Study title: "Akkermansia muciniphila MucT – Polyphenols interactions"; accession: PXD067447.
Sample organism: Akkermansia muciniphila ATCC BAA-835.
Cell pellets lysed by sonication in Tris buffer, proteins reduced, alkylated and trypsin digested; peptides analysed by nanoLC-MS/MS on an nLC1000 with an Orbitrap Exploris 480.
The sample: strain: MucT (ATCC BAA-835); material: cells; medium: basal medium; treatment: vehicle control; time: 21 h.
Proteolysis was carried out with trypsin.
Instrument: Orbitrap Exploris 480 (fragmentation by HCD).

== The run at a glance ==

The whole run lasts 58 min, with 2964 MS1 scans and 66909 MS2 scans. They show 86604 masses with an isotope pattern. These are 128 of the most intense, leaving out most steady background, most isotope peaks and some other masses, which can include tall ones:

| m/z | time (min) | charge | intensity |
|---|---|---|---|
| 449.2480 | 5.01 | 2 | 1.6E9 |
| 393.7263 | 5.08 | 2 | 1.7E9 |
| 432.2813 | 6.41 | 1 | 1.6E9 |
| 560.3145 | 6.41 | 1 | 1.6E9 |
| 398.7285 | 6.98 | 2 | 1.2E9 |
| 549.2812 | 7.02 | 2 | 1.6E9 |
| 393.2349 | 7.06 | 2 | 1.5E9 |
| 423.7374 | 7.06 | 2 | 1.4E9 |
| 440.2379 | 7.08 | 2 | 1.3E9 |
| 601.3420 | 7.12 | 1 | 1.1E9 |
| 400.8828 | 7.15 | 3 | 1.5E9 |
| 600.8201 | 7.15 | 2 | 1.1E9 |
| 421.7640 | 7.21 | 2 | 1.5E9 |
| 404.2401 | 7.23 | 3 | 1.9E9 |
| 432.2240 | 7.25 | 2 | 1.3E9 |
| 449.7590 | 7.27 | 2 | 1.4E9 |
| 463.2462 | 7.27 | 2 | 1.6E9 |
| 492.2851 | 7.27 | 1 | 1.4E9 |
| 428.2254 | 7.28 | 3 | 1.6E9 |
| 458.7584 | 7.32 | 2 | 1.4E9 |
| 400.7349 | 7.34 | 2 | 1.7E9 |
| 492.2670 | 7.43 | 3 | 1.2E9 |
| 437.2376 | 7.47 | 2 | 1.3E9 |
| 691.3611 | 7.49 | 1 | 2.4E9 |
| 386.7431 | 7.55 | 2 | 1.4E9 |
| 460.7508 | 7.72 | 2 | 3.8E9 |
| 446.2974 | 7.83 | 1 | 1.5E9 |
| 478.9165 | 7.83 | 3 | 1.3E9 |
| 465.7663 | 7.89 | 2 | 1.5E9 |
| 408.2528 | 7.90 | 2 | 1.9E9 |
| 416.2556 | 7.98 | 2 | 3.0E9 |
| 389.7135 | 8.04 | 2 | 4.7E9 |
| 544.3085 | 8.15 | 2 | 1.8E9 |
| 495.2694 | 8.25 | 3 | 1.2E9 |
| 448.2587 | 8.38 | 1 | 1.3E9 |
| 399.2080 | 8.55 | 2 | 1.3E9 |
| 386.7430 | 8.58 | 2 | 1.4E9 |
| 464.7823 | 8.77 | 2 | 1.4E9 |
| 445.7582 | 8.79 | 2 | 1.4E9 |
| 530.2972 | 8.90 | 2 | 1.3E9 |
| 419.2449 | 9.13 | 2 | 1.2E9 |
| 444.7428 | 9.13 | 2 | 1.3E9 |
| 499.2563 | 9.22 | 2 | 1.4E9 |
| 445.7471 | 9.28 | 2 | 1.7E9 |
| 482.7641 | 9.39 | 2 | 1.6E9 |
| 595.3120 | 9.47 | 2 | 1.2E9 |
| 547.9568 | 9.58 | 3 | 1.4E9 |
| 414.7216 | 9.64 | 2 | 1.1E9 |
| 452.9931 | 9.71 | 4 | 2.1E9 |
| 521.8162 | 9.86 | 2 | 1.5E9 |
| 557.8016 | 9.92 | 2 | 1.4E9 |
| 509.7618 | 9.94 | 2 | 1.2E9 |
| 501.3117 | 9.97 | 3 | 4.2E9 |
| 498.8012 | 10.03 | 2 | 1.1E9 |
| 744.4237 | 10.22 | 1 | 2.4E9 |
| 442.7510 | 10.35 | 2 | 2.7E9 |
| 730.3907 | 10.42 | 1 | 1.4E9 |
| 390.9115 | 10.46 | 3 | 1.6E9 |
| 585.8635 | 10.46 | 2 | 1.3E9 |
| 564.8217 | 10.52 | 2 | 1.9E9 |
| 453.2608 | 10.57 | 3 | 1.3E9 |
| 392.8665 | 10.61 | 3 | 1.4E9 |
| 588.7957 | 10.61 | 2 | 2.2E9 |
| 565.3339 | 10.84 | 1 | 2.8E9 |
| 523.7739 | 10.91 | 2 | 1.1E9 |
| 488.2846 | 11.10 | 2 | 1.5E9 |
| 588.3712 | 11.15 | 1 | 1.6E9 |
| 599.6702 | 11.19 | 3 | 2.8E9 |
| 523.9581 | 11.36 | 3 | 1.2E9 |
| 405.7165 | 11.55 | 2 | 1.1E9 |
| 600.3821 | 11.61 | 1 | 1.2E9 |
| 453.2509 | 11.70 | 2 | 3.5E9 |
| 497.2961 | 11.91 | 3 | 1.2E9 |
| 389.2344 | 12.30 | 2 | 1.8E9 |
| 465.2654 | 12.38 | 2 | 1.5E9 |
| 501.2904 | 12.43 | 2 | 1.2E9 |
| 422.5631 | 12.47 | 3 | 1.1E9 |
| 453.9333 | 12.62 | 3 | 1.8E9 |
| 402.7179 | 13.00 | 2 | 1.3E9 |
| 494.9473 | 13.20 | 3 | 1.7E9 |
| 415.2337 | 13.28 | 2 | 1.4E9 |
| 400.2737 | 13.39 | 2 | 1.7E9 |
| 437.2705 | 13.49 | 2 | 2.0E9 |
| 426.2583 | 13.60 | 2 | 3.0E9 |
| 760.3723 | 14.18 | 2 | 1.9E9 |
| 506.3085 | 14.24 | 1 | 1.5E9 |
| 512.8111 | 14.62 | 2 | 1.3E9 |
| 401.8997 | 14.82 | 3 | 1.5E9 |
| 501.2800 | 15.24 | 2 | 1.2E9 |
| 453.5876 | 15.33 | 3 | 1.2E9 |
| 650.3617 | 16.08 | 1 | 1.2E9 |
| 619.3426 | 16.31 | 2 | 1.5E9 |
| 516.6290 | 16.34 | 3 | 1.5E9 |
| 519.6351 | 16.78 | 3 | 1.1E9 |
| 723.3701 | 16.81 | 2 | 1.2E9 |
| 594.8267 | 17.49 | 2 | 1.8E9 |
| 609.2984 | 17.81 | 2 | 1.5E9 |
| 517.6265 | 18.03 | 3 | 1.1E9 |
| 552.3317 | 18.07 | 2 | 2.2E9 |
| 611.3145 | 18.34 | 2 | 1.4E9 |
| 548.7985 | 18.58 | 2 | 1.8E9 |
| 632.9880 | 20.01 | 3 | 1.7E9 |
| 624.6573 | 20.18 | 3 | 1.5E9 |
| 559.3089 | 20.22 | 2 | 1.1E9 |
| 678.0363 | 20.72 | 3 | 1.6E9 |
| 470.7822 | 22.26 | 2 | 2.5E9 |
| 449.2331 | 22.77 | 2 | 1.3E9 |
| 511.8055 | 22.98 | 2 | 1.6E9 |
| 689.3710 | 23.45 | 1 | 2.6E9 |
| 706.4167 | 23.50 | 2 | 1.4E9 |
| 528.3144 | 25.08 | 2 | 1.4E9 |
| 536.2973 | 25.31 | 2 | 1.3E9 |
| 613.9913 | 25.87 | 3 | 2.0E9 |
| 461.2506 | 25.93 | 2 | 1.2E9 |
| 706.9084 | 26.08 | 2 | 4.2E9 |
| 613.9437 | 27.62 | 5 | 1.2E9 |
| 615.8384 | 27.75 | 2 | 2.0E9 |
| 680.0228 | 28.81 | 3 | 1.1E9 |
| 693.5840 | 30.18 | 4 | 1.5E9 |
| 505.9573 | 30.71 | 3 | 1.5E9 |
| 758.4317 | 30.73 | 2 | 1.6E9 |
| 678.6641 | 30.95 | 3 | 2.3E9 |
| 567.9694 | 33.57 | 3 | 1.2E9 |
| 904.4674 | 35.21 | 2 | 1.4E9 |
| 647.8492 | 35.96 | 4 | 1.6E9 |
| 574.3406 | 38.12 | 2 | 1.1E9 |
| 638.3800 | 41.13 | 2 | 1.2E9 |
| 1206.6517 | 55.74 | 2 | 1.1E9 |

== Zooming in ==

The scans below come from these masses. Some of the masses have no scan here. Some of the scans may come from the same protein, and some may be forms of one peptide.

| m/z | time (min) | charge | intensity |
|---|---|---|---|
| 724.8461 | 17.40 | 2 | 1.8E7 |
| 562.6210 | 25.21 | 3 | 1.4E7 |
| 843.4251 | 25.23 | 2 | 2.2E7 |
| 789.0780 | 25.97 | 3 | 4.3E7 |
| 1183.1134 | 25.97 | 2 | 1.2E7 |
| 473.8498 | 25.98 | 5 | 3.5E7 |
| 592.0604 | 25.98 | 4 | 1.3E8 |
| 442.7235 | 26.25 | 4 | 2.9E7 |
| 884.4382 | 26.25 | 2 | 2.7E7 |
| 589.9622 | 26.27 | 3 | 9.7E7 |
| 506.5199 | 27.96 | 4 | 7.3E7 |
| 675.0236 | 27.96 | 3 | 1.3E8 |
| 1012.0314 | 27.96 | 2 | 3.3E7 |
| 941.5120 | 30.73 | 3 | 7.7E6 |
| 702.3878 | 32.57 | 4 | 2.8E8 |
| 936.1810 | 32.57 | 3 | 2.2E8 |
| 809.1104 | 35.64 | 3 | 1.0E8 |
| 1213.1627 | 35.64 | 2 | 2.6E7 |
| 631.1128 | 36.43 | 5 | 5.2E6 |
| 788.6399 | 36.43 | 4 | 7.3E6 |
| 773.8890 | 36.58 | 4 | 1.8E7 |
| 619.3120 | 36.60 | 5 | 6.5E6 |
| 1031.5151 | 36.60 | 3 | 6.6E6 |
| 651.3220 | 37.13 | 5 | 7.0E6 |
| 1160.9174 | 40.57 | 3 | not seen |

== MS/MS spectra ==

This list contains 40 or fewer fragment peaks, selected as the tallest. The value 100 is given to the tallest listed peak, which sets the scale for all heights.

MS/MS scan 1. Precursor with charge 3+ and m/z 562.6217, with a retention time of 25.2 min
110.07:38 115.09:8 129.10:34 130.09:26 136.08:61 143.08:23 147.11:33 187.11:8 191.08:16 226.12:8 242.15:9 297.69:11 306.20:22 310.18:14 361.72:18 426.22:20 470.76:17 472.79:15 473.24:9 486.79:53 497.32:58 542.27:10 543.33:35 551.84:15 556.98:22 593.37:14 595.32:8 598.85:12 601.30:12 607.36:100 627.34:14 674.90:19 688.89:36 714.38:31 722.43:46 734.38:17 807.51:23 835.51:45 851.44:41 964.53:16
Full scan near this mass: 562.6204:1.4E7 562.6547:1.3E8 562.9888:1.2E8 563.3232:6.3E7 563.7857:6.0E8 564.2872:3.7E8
Peak identities:
m/z 136.08: imm(Y)
m/z 129.10: y1-H2O
m/z 147.11: y1
m/z 130.09: y1-NH3
m/z 734.38: y14++
m/z 191.08: a2
m/z 627.34: y12++
Ranking:
- SMDVTGYSTKIAGEVK: weak, 60%
Source protein: 3-oxoacyl-[acyl-carrier-protein] synthase 2 (Amuc_1327, B2UKM8), if the peptide is right
Further peaks fit a co-eluting peptide: LRLNPQIHLQYYK, charge 3, m/z 562.65; its peaks: y2 310.18, y3 473.24, b4 497.32, y4 601.30, y5 714.38, b6 722.43, b7 835.51, y6 851.44, y7 964.53

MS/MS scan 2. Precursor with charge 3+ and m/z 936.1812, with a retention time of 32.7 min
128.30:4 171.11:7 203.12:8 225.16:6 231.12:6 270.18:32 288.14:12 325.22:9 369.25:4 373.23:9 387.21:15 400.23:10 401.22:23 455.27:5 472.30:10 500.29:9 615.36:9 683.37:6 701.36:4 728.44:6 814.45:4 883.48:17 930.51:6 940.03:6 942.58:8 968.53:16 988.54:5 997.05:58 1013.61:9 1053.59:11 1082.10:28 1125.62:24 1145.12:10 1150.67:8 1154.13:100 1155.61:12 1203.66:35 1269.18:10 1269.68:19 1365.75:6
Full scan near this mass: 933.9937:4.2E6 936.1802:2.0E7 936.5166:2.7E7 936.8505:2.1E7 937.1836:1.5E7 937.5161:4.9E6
Peak identities:
m/z 1154.13: y24++
m/z 997.05: y20++
m/z 1203.66: y25++
m/z 270.18: b3
m/z 1082.10: y22++
m/z 1125.62: y23++
m/z 401.22: b4
m/z 1269.68: y26++ isotope
m/z 883.48: y17++
m/z 968.53: y19++
m/z 387.21: GVMV internal
m/z 288.14: GVM internal
m/z 1053.59: y21++
m/z 1269.18: y26++
m/z 472.30: a5
m/z 1145.12: y24-H2O++
m/z 400.23: y4
m/z 500.29: b5
m/z 615.36: y6
m/z 1013.61: y10
m/z 373.23: a4
m/z 203.12: VM-CO internal
m/z 942.58: y9
m/z 1150.67: y11
m/z 171.11: b2
m/z 930.51: prec-NH3+++
m/z 1365.75: y13
m/z 231.12: VM internal
m/z 728.44: y7
m/z 940.03: y18++
m/z 988.54: y20-NH3++
m/z 701.36: b8
m/z 814.45: b9
Ranking:
- IGVMVGSGIGGLGTLESQHATLLSKGPAR: very strong, 99%
Source protein: 3-oxoacyl-[acyl-carrier-protein] synthase 2 (Amuc_1327, B2UKM8)

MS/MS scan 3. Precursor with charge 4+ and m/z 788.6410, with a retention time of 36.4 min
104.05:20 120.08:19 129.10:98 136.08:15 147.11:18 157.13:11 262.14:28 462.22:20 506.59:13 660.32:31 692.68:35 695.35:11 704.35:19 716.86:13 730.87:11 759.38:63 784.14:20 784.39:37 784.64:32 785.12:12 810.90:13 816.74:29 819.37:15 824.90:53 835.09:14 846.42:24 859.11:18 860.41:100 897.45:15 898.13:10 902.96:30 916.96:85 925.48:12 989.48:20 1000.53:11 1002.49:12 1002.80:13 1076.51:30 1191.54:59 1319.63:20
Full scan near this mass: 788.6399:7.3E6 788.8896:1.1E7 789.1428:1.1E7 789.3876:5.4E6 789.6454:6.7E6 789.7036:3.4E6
Peak identities:
m/z 860.41: b16++
m/z 129.10: y1-H2O
m/z 916.96: b17++
m/z 759.38: b14++
m/z 1191.54: y11
m/z 824.90: b15++
m/z 784.39: prec-H2O++++ isotope
m/z 692.68: b19+++
m/z 784.64: prec-H2O++++ 2nd isotope
m/z 660.32: y12++
m/z 1076.51: y10
m/z 816.74: b23+++
m/z 262.14: y2
m/z 846.42: y16++
m/z 462.22: y4
m/z 989.48: y9
m/z 104.05: imm(M)
m/z 784.14: prec-H2O++++
m/z 1319.63: y12
m/z 120.08: b2-NH3++
m/z 704.35: y6
m/z 147.11: y1
m/z 819.37: y7
m/z 897.45: b25+++
m/z 716.86: y13++
m/z 506.59: b14+++
m/z 695.35: b12++
m/z 730.87: b13++
Ranking:
- RVDRFTHFAMGAAGMALKDSGLDLEAEDK: very strong, 99%
Source protein: 3-oxoacyl-[acyl-carrier-protein] synthase 2 (Amuc_1327, B2UKM8)

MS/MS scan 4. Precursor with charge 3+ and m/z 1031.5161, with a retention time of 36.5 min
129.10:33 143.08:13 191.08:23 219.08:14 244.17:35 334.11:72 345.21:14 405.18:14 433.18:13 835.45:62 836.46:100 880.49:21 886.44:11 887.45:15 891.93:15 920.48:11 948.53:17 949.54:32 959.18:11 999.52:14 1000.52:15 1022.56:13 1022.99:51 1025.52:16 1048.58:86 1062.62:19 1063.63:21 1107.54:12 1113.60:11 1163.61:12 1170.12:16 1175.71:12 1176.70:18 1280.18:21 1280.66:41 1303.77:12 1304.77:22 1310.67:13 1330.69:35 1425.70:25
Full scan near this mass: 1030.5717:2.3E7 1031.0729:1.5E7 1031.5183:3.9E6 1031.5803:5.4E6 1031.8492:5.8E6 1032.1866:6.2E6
Peak identities:
m/z 1048.58: y9
m/z 334.11: b3
m/z 1022.99: b19++
m/z 1330.69: y24++
m/z 244.17: y2
m/z 129.10: y1-H2O
m/z 1425.70: y12
m/z 191.08: a2
m/z 880.49: y7
m/z 1170.12: y21++
m/z 1025.52: prec-H2O+++
m/z 891.93: b17++
m/z 219.08: b2
m/z 345.21: y3
m/z 405.18: a4
m/z 1310.67: y11
m/z 433.18: b4
m/z 1163.61: y10
m/z 920.48: y25+++
Ranking:
- SMDVTGYSTKIAGEVKDFDPAPYFKTPK: strong, 90%
Source protein: 3-oxoacyl-[acyl-carrier-protein] synthase 2 (Amuc_1327, B2UKM8)

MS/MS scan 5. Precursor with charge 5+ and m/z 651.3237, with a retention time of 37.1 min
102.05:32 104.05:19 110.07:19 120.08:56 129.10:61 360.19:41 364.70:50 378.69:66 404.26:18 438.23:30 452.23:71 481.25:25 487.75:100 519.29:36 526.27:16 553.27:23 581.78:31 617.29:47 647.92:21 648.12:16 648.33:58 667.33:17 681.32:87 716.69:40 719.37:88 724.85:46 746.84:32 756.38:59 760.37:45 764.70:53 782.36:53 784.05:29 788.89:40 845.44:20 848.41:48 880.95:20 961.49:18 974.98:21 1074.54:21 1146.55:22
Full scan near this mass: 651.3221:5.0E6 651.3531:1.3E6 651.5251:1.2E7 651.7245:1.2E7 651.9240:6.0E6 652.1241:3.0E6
Peak identities:
m/z 487.75: b8++
m/z 719.37: y6
m/z 681.32: b13++
m/z 452.23: b7++
m/z 378.69: b6++
m/z 756.38: b6
m/z 648.33: y5
m/z 120.08: imm(F)
m/z 782.36: b15++
m/z 764.70: b22+++
m/z 848.41: y7
m/z 617.29: b11++
m/z 724.85: y13++
m/z 760.37: y22+++
m/z 360.19: y6++
m/z 716.69: y21+++
m/z 788.89: y14++
m/z 519.29: y4
m/z 102.05: imm(E)
m/z 746.84: b14++
m/z 581.78: b10++
m/z 784.05: y23+++
m/z 481.25: y8++
m/z 553.27: b9++
m/z 1146.55: b22++
m/z 647.92: prec-NH3^5
m/z 1074.54: y21++
m/z 974.98: y18++
m/z 880.95: y16++
m/z 845.44: y15++
m/z 110.07: imm(H)
m/z 104.05: imm(M)
m/z 961.49: y8
m/z 404.26: y3
m/z 667.33: y12++
m/z 526.27: y14+++
m/z 648.12: prec-NH3^5 isotope
Ranking:
- VDRFTHFAMGAAGMALKDSGLDLEAEDKTR: very strong, 99%
Source protein: 3-oxoacyl-[acyl-carrier-protein] synthase 2 (Amuc_1327, B2UKM8)

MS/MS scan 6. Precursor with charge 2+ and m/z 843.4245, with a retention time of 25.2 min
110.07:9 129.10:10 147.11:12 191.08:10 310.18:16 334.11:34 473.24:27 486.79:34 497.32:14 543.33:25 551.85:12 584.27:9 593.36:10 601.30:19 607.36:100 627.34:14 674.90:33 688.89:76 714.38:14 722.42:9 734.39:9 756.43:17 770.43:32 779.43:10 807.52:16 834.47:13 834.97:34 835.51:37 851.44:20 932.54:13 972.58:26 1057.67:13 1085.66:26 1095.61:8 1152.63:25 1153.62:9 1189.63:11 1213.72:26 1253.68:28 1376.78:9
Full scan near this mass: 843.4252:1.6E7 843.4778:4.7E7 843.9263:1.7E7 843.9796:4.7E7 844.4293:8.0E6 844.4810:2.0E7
Peak identities:
m/z 334.11: b3
m/z 1253.68: y12
m/z 1152.63: y11
m/z 627.34: y12++
m/z 932.54: y9
m/z 147.11: y1
m/z 129.10: y1-H2O
m/z 191.08: a2
m/z 734.39: y14++
m/z 1095.61: y10
Ranking:
- SMDVTGYSTKIAGEVK: strong, 90%
Source protein: 3-oxoacyl-[acyl-carrier-protein] synthase 2 (Amuc_1327, B2UKM8)
Further peaks fit a co-eluting peptide: LRLNPQIHLQYYK, charge 2, m/z 843.48; its peaks: y2 310.18, y3 473.24, b4 497.32, y4 601.30, y5 714.38, b6 722.42, b7 835.51, y6 851.44, b8 972.58, b9 1085.66, y9 1189.63, b10 1213.72, b11 1376.78

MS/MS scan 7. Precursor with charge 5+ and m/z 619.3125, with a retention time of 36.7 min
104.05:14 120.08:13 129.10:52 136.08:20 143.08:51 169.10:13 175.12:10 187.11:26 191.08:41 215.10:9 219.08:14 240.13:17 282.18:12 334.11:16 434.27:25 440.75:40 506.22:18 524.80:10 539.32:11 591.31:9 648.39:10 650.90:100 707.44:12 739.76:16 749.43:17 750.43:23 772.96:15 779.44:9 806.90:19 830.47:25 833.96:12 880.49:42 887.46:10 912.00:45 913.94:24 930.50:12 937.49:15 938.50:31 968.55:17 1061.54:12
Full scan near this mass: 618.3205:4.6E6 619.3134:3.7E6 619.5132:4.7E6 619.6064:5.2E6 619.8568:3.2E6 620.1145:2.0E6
The same neutral mass as scan 4, at another charge and at about the same time. The peaks in common include that scan's b2, b3 and y7.
Peak identities:
m/z 129.10: y1-H2O
m/z 880.49: y7
m/z 191.08: a2
m/z 440.75: y7++
m/z 136.08: imm(Y)
m/z 506.22: KDFD internal
m/z 334.11: b3
m/z 219.08: b2
m/z 104.05: imm(M)
m/z 120.08: imm(F)
m/z 887.46: y24+++
m/z 524.80: y9++
Ranking:
- SMDVTGYSTKIAGEVKDFDPAPYFKTPK: weak, 60%
Source protein: 3-oxoacyl-[acyl-carrier-protein] synthase 2 (Amuc_1327, B2UKM8), if the peptide is right

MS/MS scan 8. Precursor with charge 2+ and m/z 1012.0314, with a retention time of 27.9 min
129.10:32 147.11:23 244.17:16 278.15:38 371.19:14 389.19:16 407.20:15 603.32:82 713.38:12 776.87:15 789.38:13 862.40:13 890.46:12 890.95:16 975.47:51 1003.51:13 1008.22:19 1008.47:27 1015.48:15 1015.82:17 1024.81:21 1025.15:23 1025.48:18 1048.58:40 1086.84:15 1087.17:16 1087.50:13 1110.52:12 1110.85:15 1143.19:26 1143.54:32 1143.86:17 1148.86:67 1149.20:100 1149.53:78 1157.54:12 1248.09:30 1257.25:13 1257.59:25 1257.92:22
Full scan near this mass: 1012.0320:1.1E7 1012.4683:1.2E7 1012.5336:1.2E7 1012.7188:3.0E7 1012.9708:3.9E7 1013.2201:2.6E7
Peak identities:
m/z 975.47: b9
m/z 1048.58: y9
m/z 129.10: y1-H2O
m/z 147.11: y1
m/z 244.17: y2
m/z 371.19: b4
m/z 1003.51: prec-NH3++
m/z 713.38: b7
m/z 890.46: b16++
Ranking:
- IAGEVKDFDPAPYFKTPK: strong, 90%
Source protein: 3-oxoacyl-[acyl-carrier-protein] synthase 2 (Amuc_1327, B2UKM8)

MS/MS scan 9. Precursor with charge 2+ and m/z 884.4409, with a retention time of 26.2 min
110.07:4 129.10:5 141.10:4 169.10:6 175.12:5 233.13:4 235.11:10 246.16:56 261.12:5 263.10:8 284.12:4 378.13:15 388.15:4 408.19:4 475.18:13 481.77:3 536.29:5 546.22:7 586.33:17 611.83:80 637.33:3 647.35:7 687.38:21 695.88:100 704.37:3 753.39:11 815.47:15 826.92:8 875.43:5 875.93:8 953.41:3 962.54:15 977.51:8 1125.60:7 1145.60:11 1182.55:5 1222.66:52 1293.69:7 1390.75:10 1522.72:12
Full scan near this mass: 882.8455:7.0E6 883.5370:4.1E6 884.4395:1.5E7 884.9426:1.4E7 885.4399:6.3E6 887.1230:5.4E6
Peak identities:
m/z 695.88: y12++
m/z 611.83: y10++
m/z 246.16: y2
m/z 1222.66: y10
m/z 687.38: y6
m/z 586.33: y5
m/z 378.13: b3
m/z 815.47: y7
m/z 962.54: y8
m/z 475.18: b4
m/z 1522.72: b13
m/z 753.39: y13++
m/z 1390.75: y12
m/z 235.11: a2
m/z 826.92: y14++
m/z 875.93: prec-NH3++
m/z 263.10: b2
m/z 1125.60: y9
m/z 1293.69: y11
m/z 647.35: y11++
m/z 546.22: b5
m/z 169.10: PA internal
m/z 875.43: prec-H2O++
m/z 175.12: y1
m/z 536.29: PYFK internal
m/z 1182.55: b10
m/z 261.12: PY internal
m/z 284.12: DPA internal
m/z 141.10: PA-CO internal
m/z 408.19: PYF internal
m/z 233.13: PY-CO internal
m/z 481.77: y8++
m/z 637.33: PYFKT internal
m/z 704.37: PAPYFK internal
m/z 953.41: b8
Ranking:
- DFDPAPYFKTPKDAR: very strong, 99%
Source protein: 3-oxoacyl-[acyl-carrier-protein] synthase 2 (Amuc_1327, B2UKM8)

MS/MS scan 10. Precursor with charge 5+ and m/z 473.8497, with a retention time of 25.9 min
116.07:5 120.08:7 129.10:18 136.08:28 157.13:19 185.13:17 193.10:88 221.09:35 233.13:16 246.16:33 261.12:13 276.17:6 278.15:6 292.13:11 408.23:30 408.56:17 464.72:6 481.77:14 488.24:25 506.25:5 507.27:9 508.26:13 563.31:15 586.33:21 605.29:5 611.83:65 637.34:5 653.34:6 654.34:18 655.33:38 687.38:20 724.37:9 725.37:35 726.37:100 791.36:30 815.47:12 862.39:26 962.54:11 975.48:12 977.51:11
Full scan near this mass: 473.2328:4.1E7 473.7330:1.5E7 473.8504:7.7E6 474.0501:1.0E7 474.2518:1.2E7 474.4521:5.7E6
Relative to scan 9, the neutral mass is about 597.34 Da heavier. Shared peaks include that scan's y2, y5, y6, y7, y8, y8++ and y10++. Shifted by that mass: that scan's b3 to 975.48 (b9 here).
Peak identities:
m/z 611.83: y10++
m/z 246.16: y2
m/z 408.23: y10+++
m/z 136.08: imm(Y)
m/z 488.24: b9++
m/z 586.33: y5
m/z 687.38: y6
m/z 157.13: a2
m/z 185.13: b2
m/z 563.31: y9++
m/z 481.77: y8++
m/z 815.47: y7
m/z 975.48: b9
m/z 962.54: y8
m/z 120.08: imm(F)
m/z 637.34: PYFKT internal
Ranking:
- IAGEVKDFDPAPYFKTPKDAR: strong, 90%
Source protein: 3-oxoacyl-[acyl-carrier-protein] synthase 2 (Amuc_1327, B2UKM8)

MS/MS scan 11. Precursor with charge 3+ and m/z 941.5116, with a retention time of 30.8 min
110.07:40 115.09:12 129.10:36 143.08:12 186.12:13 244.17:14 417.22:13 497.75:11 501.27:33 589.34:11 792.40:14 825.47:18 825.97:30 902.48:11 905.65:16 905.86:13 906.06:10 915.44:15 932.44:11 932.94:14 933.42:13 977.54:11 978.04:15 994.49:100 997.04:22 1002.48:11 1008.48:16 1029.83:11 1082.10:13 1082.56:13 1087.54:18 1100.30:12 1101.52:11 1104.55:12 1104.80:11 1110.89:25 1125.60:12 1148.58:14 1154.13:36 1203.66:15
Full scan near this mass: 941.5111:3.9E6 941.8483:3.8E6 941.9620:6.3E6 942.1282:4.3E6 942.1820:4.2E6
Compared with scan 2, this peptide measures about 15.99 Da heavier. The peaks in common include that scan's y20++, y22++, y23++, y24++ and y25++. Shifted by that mass: that scan's b4 to 417.22.
Peak identities:
m/z 110.07: imm(H)
m/z 1154.13: y24++
m/z 997.04: y20++
m/z 1203.66: y25++
m/z 1082.10: y22++
m/z 417.22: b4
m/z 1125.60: y23++
Ranking:
- IGVM(+15.99)VGSGIGGLGTLESQHATLLSKGPAR: weak, 60%
Source protein: 3-oxoacyl-[acyl-carrier-protein] synthase 2 (Amuc_1327, B2UKM8), if the peptide is right

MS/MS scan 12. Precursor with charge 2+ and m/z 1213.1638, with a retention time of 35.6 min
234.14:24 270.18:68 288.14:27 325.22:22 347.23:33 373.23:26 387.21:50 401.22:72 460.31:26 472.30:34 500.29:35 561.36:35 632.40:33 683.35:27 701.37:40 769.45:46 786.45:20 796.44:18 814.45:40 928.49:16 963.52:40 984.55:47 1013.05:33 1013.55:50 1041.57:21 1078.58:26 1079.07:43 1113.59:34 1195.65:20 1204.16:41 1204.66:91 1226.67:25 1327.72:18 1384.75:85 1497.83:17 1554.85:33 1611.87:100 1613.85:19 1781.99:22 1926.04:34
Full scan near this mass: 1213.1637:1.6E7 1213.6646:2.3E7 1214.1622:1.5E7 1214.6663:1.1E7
Relative to scan 2, the neutral mass is about 381.21 Da lighter. Shared peaks include that scan's b3, b4, b5, b8 and b9. Shifted by that mass: that scan's y6 to 234.14 (y2 here), y7 to 347.23 (y3 here), y9 to 561.36 (y5 here), y10 to 632.40 (y6 here), y11 to 769.45 (y7 here).
Peak identities:
m/z 1611.87: y16
m/z 1204.66: prec-H2O++ isotope
m/z 1384.75: y13
m/z 401.22: b4
m/z 270.18: b3
m/z 387.21: GVMV internal
m/z 1013.55: y21++ isotope
m/z 984.55: y9
m/z 769.45: y7
m/z 1204.16: prec-H2O++
m/z 701.37: b8
m/z 814.45: b9
m/z 963.52: y20++
m/z 561.36: y5
m/z 500.29: b5
m/z 1113.59: y10
m/z 472.30: a5
m/z 1926.04: y20
m/z 347.23: y3
m/z 1554.85: y15
m/z 632.40: y6
m/z 1013.05: y21++
m/z 288.14: GVM internal
m/z 683.35: b8-H2O
m/z 460.31: y4
m/z 373.23: a4
m/z 1226.67: y11
m/z 234.14: y2
m/z 1781.99: y18
m/z 1041.57: b12
m/z 786.45: a9
m/z 796.44: b9-H2O
m/z 1327.72: y12
m/z 1497.83: y14
m/z 928.49: b11
Ranking:
- IGVMVGSGIGGLGTLESQHATLLSK: very strong, 99%
Source protein: 3-oxoacyl-[acyl-carrier-protein] synthase 2 (Amuc_1327, B2UKM8)

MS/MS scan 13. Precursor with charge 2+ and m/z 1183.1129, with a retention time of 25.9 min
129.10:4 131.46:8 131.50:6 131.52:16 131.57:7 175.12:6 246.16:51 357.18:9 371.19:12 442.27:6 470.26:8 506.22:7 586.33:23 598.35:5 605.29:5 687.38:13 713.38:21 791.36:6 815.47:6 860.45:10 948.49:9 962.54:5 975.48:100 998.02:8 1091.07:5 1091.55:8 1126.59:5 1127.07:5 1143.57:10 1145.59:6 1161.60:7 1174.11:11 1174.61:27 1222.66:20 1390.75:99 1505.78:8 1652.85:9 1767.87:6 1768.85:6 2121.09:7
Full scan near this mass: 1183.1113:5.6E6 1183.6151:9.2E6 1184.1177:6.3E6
Same neutral mass as scan 10, at another charge and at about the same time. Shared peaks include that scan's b9, y2, y5, y6, y7 and y8.
Peak identities:
m/z 975.48: b9
m/z 1390.75: y12
m/z 246.16: y2
m/z 1174.61: prec-NH3++
m/z 586.33: y5
m/z 713.38: b7
m/z 1222.66: y10
m/z 687.38: y6
m/z 371.19: b4
m/z 1174.11: prec-H2O++
m/z 860.45: b8
m/z 1143.57: b11
m/z 357.18: AGEV internal
m/z 948.49: y16++
m/z 1652.85: y14
m/z 470.26: b5
m/z 1505.78: y13
m/z 998.02: y17++
m/z 506.22: KDFD internal
m/z 1767.87: y15
m/z 815.47: y7
m/z 442.27: a5
m/z 175.12: y1
m/z 598.35: b6
m/z 962.54: y8
Ranking:
- IAGEVKDFDPAPYFKTPKDAR: very strong, 99%
Source protein: 3-oxoacyl-[acyl-carrier-protein] synthase 2 (Amuc_1327, B2UKM8)

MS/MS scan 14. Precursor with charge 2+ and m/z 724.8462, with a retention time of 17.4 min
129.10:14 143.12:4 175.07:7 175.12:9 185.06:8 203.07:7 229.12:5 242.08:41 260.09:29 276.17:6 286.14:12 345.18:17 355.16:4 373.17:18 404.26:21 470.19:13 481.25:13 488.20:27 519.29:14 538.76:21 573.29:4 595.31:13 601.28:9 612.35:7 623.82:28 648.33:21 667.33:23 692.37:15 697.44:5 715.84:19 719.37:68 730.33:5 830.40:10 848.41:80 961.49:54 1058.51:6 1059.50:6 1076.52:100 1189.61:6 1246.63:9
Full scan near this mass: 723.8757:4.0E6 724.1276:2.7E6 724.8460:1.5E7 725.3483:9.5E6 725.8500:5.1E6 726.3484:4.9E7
Against scan 5, this peptide measures about 1803.90 Da lighter. The peaks in common include scan 5's y3, y4, y5, y6, y7, y8, y8++ and y12++.
Peak identities:
m/z 1076.52: y9
m/z 848.41: y7
m/z 719.37: y6
m/z 961.49: y8
m/z 242.08: b3-H2O
m/z 260.09: b3
m/z 623.82: y11++
m/z 488.20: b5
m/z 667.33: y12++
m/z 538.76: y9++
m/z 404.26: y3
m/z 648.33: y5
m/z 715.84: prec-H2O++
m/z 373.17: b4
m/z 345.18: a4
m/z 519.29: y4
m/z 595.31: y10++
m/z 481.25: y8++
m/z 470.19: b5-H2O
m/z 286.14: GLD internal
m/z 830.40: y7-H2O
m/z 1246.63: y11
m/z 175.12: y1
m/z 601.28: b6
m/z 185.06: b2-H2O
m/z 203.07: b2
m/z 175.07: a2
m/z 1058.51: y9-H2O
m/z 276.17: y2
m/z 1189.61: y10
m/z 1059.50: y9-NH3
m/z 730.33: b7
m/z 229.12: LD internal
m/z 573.29: a6
m/z 355.16: b4-H2O
Ranking:
- DSGLDLEAEDKTR: very strong, 99%
Source protein: 3-oxoacyl-[acyl-carrier-protein] synthase 2 (Amuc_1327, B2UKM8)

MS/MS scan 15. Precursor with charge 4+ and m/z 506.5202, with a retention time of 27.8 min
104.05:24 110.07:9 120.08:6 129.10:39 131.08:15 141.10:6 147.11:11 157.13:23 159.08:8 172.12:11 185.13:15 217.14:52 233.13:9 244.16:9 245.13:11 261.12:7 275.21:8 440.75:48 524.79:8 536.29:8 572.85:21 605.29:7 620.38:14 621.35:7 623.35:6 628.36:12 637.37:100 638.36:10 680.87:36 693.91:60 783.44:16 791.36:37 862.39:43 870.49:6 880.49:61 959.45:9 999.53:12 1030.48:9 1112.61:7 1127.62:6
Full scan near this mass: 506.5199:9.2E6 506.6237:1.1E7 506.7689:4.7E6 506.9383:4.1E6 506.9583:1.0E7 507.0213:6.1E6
Compared with scan 13, the neutral mass is about 342.16 Da lighter. Shifted by that mass: that scan's y5 to 244.16 (y2 here), y8 to 620.38 (y5 here), y10 to 880.49 (y7 here).
Peak identities:
m/z 880.49: y7
m/z 440.75: y7++
m/z 129.10: y1-H2O
m/z 157.13: a2
m/z 783.44: y6
m/z 185.13: b2
m/z 620.38: y5
m/z 147.11: y1
m/z 244.16: y2
m/z 536.29: PYFK internal
m/z 524.79: y9++
m/z 120.08: imm(F)
Ranking:
- IAGEVKDFDPAPYFKTPK: strong, 90%
Source protein: 3-oxoacyl-[acyl-carrier-protein] synthase 2 (Amuc_1327, B2UKM8)

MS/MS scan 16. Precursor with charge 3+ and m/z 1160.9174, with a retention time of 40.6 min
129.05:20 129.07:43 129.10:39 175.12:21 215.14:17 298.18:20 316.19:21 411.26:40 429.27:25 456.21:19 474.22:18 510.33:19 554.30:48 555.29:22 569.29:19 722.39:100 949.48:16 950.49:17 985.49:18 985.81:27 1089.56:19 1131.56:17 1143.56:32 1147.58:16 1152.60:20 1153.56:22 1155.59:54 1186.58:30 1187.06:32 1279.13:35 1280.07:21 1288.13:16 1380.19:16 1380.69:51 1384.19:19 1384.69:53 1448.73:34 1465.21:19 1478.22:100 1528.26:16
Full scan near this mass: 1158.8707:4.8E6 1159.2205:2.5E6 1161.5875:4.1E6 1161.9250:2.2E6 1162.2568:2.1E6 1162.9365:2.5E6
Peak identities:
m/z 722.39: y6
m/z 1380.69: b26++ isotope
m/z 554.30: y4
m/z 129.10: y1-H2O
m/z 456.21: b5-H2O
m/z 569.29: b6-H2O
m/z 474.22: b5
m/z 1147.58: b11
m/z 1380.19: b26++
m/z 949.48: b18++
Ranking:
- SGIDTIKSMDVTGYSTKIAGEVKDFDPAPYFK: weak, 60%
Source protein: 3-oxoacyl-[acyl-carrier-protein] synthase 2 (Amuc_1327, B2UKM8), if the peptide is right

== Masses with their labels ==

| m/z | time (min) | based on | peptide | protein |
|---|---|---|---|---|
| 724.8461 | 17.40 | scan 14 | DSGLDLEAEDKTR | 3-oxoacyl-[acyl-carrier-protein] synthase 2 (B2UKM8) |
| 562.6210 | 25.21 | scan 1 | SMDVTGYSTKIAGEVK (uncertain) | 3-oxoacyl-[acyl-carrier-protein] synthase 2 (B2UKM8), if the peptide is right |
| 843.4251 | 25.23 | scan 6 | SMDVTGYSTKIAGEVK | 3-oxoacyl-[acyl-carrier-protein] synthase 2 (B2UKM8) |
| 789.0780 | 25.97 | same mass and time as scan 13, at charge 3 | IAGEVKDFDPAPYFKTPKDAR | 3-oxoacyl-[acyl-carrier-protein] synthase 2 (B2UKM8) |
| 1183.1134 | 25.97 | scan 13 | IAGEVKDFDPAPYFKTPKDAR | 3-oxoacyl-[acyl-carrier-protein] synthase 2 (B2UKM8) |
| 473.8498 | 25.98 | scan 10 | IAGEVKDFDPAPYFKTPKDAR | 3-oxoacyl-[acyl-carrier-protein] synthase 2 (B2UKM8) |
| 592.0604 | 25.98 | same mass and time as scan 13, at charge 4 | IAGEVKDFDPAPYFKTPKDAR | 3-oxoacyl-[acyl-carrier-protein] synthase 2 (B2UKM8) |
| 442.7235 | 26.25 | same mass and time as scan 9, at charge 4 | DFDPAPYFKTPKDAR | 3-oxoacyl-[acyl-carrier-protein] synthase 2 (B2UKM8) |
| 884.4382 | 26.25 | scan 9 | DFDPAPYFKTPKDAR | 3-oxoacyl-[acyl-carrier-protein] synthase 2 (B2UKM8) |
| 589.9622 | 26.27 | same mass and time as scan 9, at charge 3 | DFDPAPYFKTPKDAR | 3-oxoacyl-[acyl-carrier-protein] synthase 2 (B2UKM8) |
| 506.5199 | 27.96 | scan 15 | IAGEVKDFDPAPYFKTPK | 3-oxoacyl-[acyl-carrier-protein] synthase 2 (B2UKM8) |
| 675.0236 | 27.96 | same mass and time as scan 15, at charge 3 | IAGEVKDFDPAPYFKTPK | 3-oxoacyl-[acyl-carrier-protein] synthase 2 (B2UKM8) |
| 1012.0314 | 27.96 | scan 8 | IAGEVKDFDPAPYFKTPK | 3-oxoacyl-[acyl-carrier-protein] synthase 2 (B2UKM8) |
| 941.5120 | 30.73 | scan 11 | IGVM(+15.99)VGSGIGGLGTLESQHATLLSKGPAR (uncertain) | 3-oxoacyl-[acyl-carrier-protein] synthase 2 (B2UKM8), if the peptide is right |
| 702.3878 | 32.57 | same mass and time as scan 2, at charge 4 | IGVMVGSGIGGLGTLESQHATLLSKGPAR | 3-oxoacyl-[acyl-carrier-protein] synthase 2 (B2UKM8) |
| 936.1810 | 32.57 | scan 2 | IGVMVGSGIGGLGTLESQHATLLSKGPAR | 3-oxoacyl-[acyl-carrier-protein] synthase 2 (B2UKM8) |
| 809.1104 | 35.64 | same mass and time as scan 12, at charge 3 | IGVMVGSGIGGLGTLESQHATLLSK | 3-oxoacyl-[acyl-carrier-protein] synthase 2 (B2UKM8) |
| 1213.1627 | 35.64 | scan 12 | IGVMVGSGIGGLGTLESQHATLLSK | 3-oxoacyl-[acyl-carrier-protein] synthase 2 (B2UKM8) |
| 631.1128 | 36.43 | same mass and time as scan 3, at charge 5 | RVDRFTHFAMGAAGMALKDSGLDLEAEDK | 3-oxoacyl-[acyl-carrier-protein] synthase 2 (B2UKM8) |
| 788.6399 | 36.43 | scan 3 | RVDRFTHFAMGAAGMALKDSGLDLEAEDK | 3-oxoacyl-[acyl-carrier-protein] synthase 2 (B2UKM8) |
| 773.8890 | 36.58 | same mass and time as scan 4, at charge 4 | SMDVTGYSTKIAGEVKDFDPAPYFKTPK | 3-oxoacyl-[acyl-carrier-protein] synthase 2 (B2UKM8) |
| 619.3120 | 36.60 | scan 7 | SMDVTGYSTKIAGEVKDFDPAPYFKTPK (uncertain) | 3-oxoacyl-[acyl-carrier-protein] synthase 2 (B2UKM8), if the peptide is right |
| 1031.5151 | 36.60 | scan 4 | SMDVTGYSTKIAGEVKDFDPAPYFKTPK | 3-oxoacyl-[acyl-carrier-protein] synthase 2 (B2UKM8) |
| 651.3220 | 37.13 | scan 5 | VDRFTHFAMGAAGMALKDSGLDLEAEDKTR | 3-oxoacyl-[acyl-carrier-protein] synthase 2 (B2UKM8) |
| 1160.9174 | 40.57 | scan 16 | SGIDTIKSMDVTGYSTKIAGEVKDFDPAPYFK (uncertain) | 3-oxoacyl-[acyl-carrier-protein] synthase 2 (B2UKM8), if the peptide is right |

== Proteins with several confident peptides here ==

- Scans 2, 3, 4, 5, 6, 8, 9, 10, 12, 13, 14 and 15: 10 peptides of 3-oxoacyl-[acyl-carrier-protein] synthase 2 (Amuc_1327, B2UKM8). These scans cover residues 40-130 of its 415 residues. Scans 1, 7, 11 and 16 may belong here too.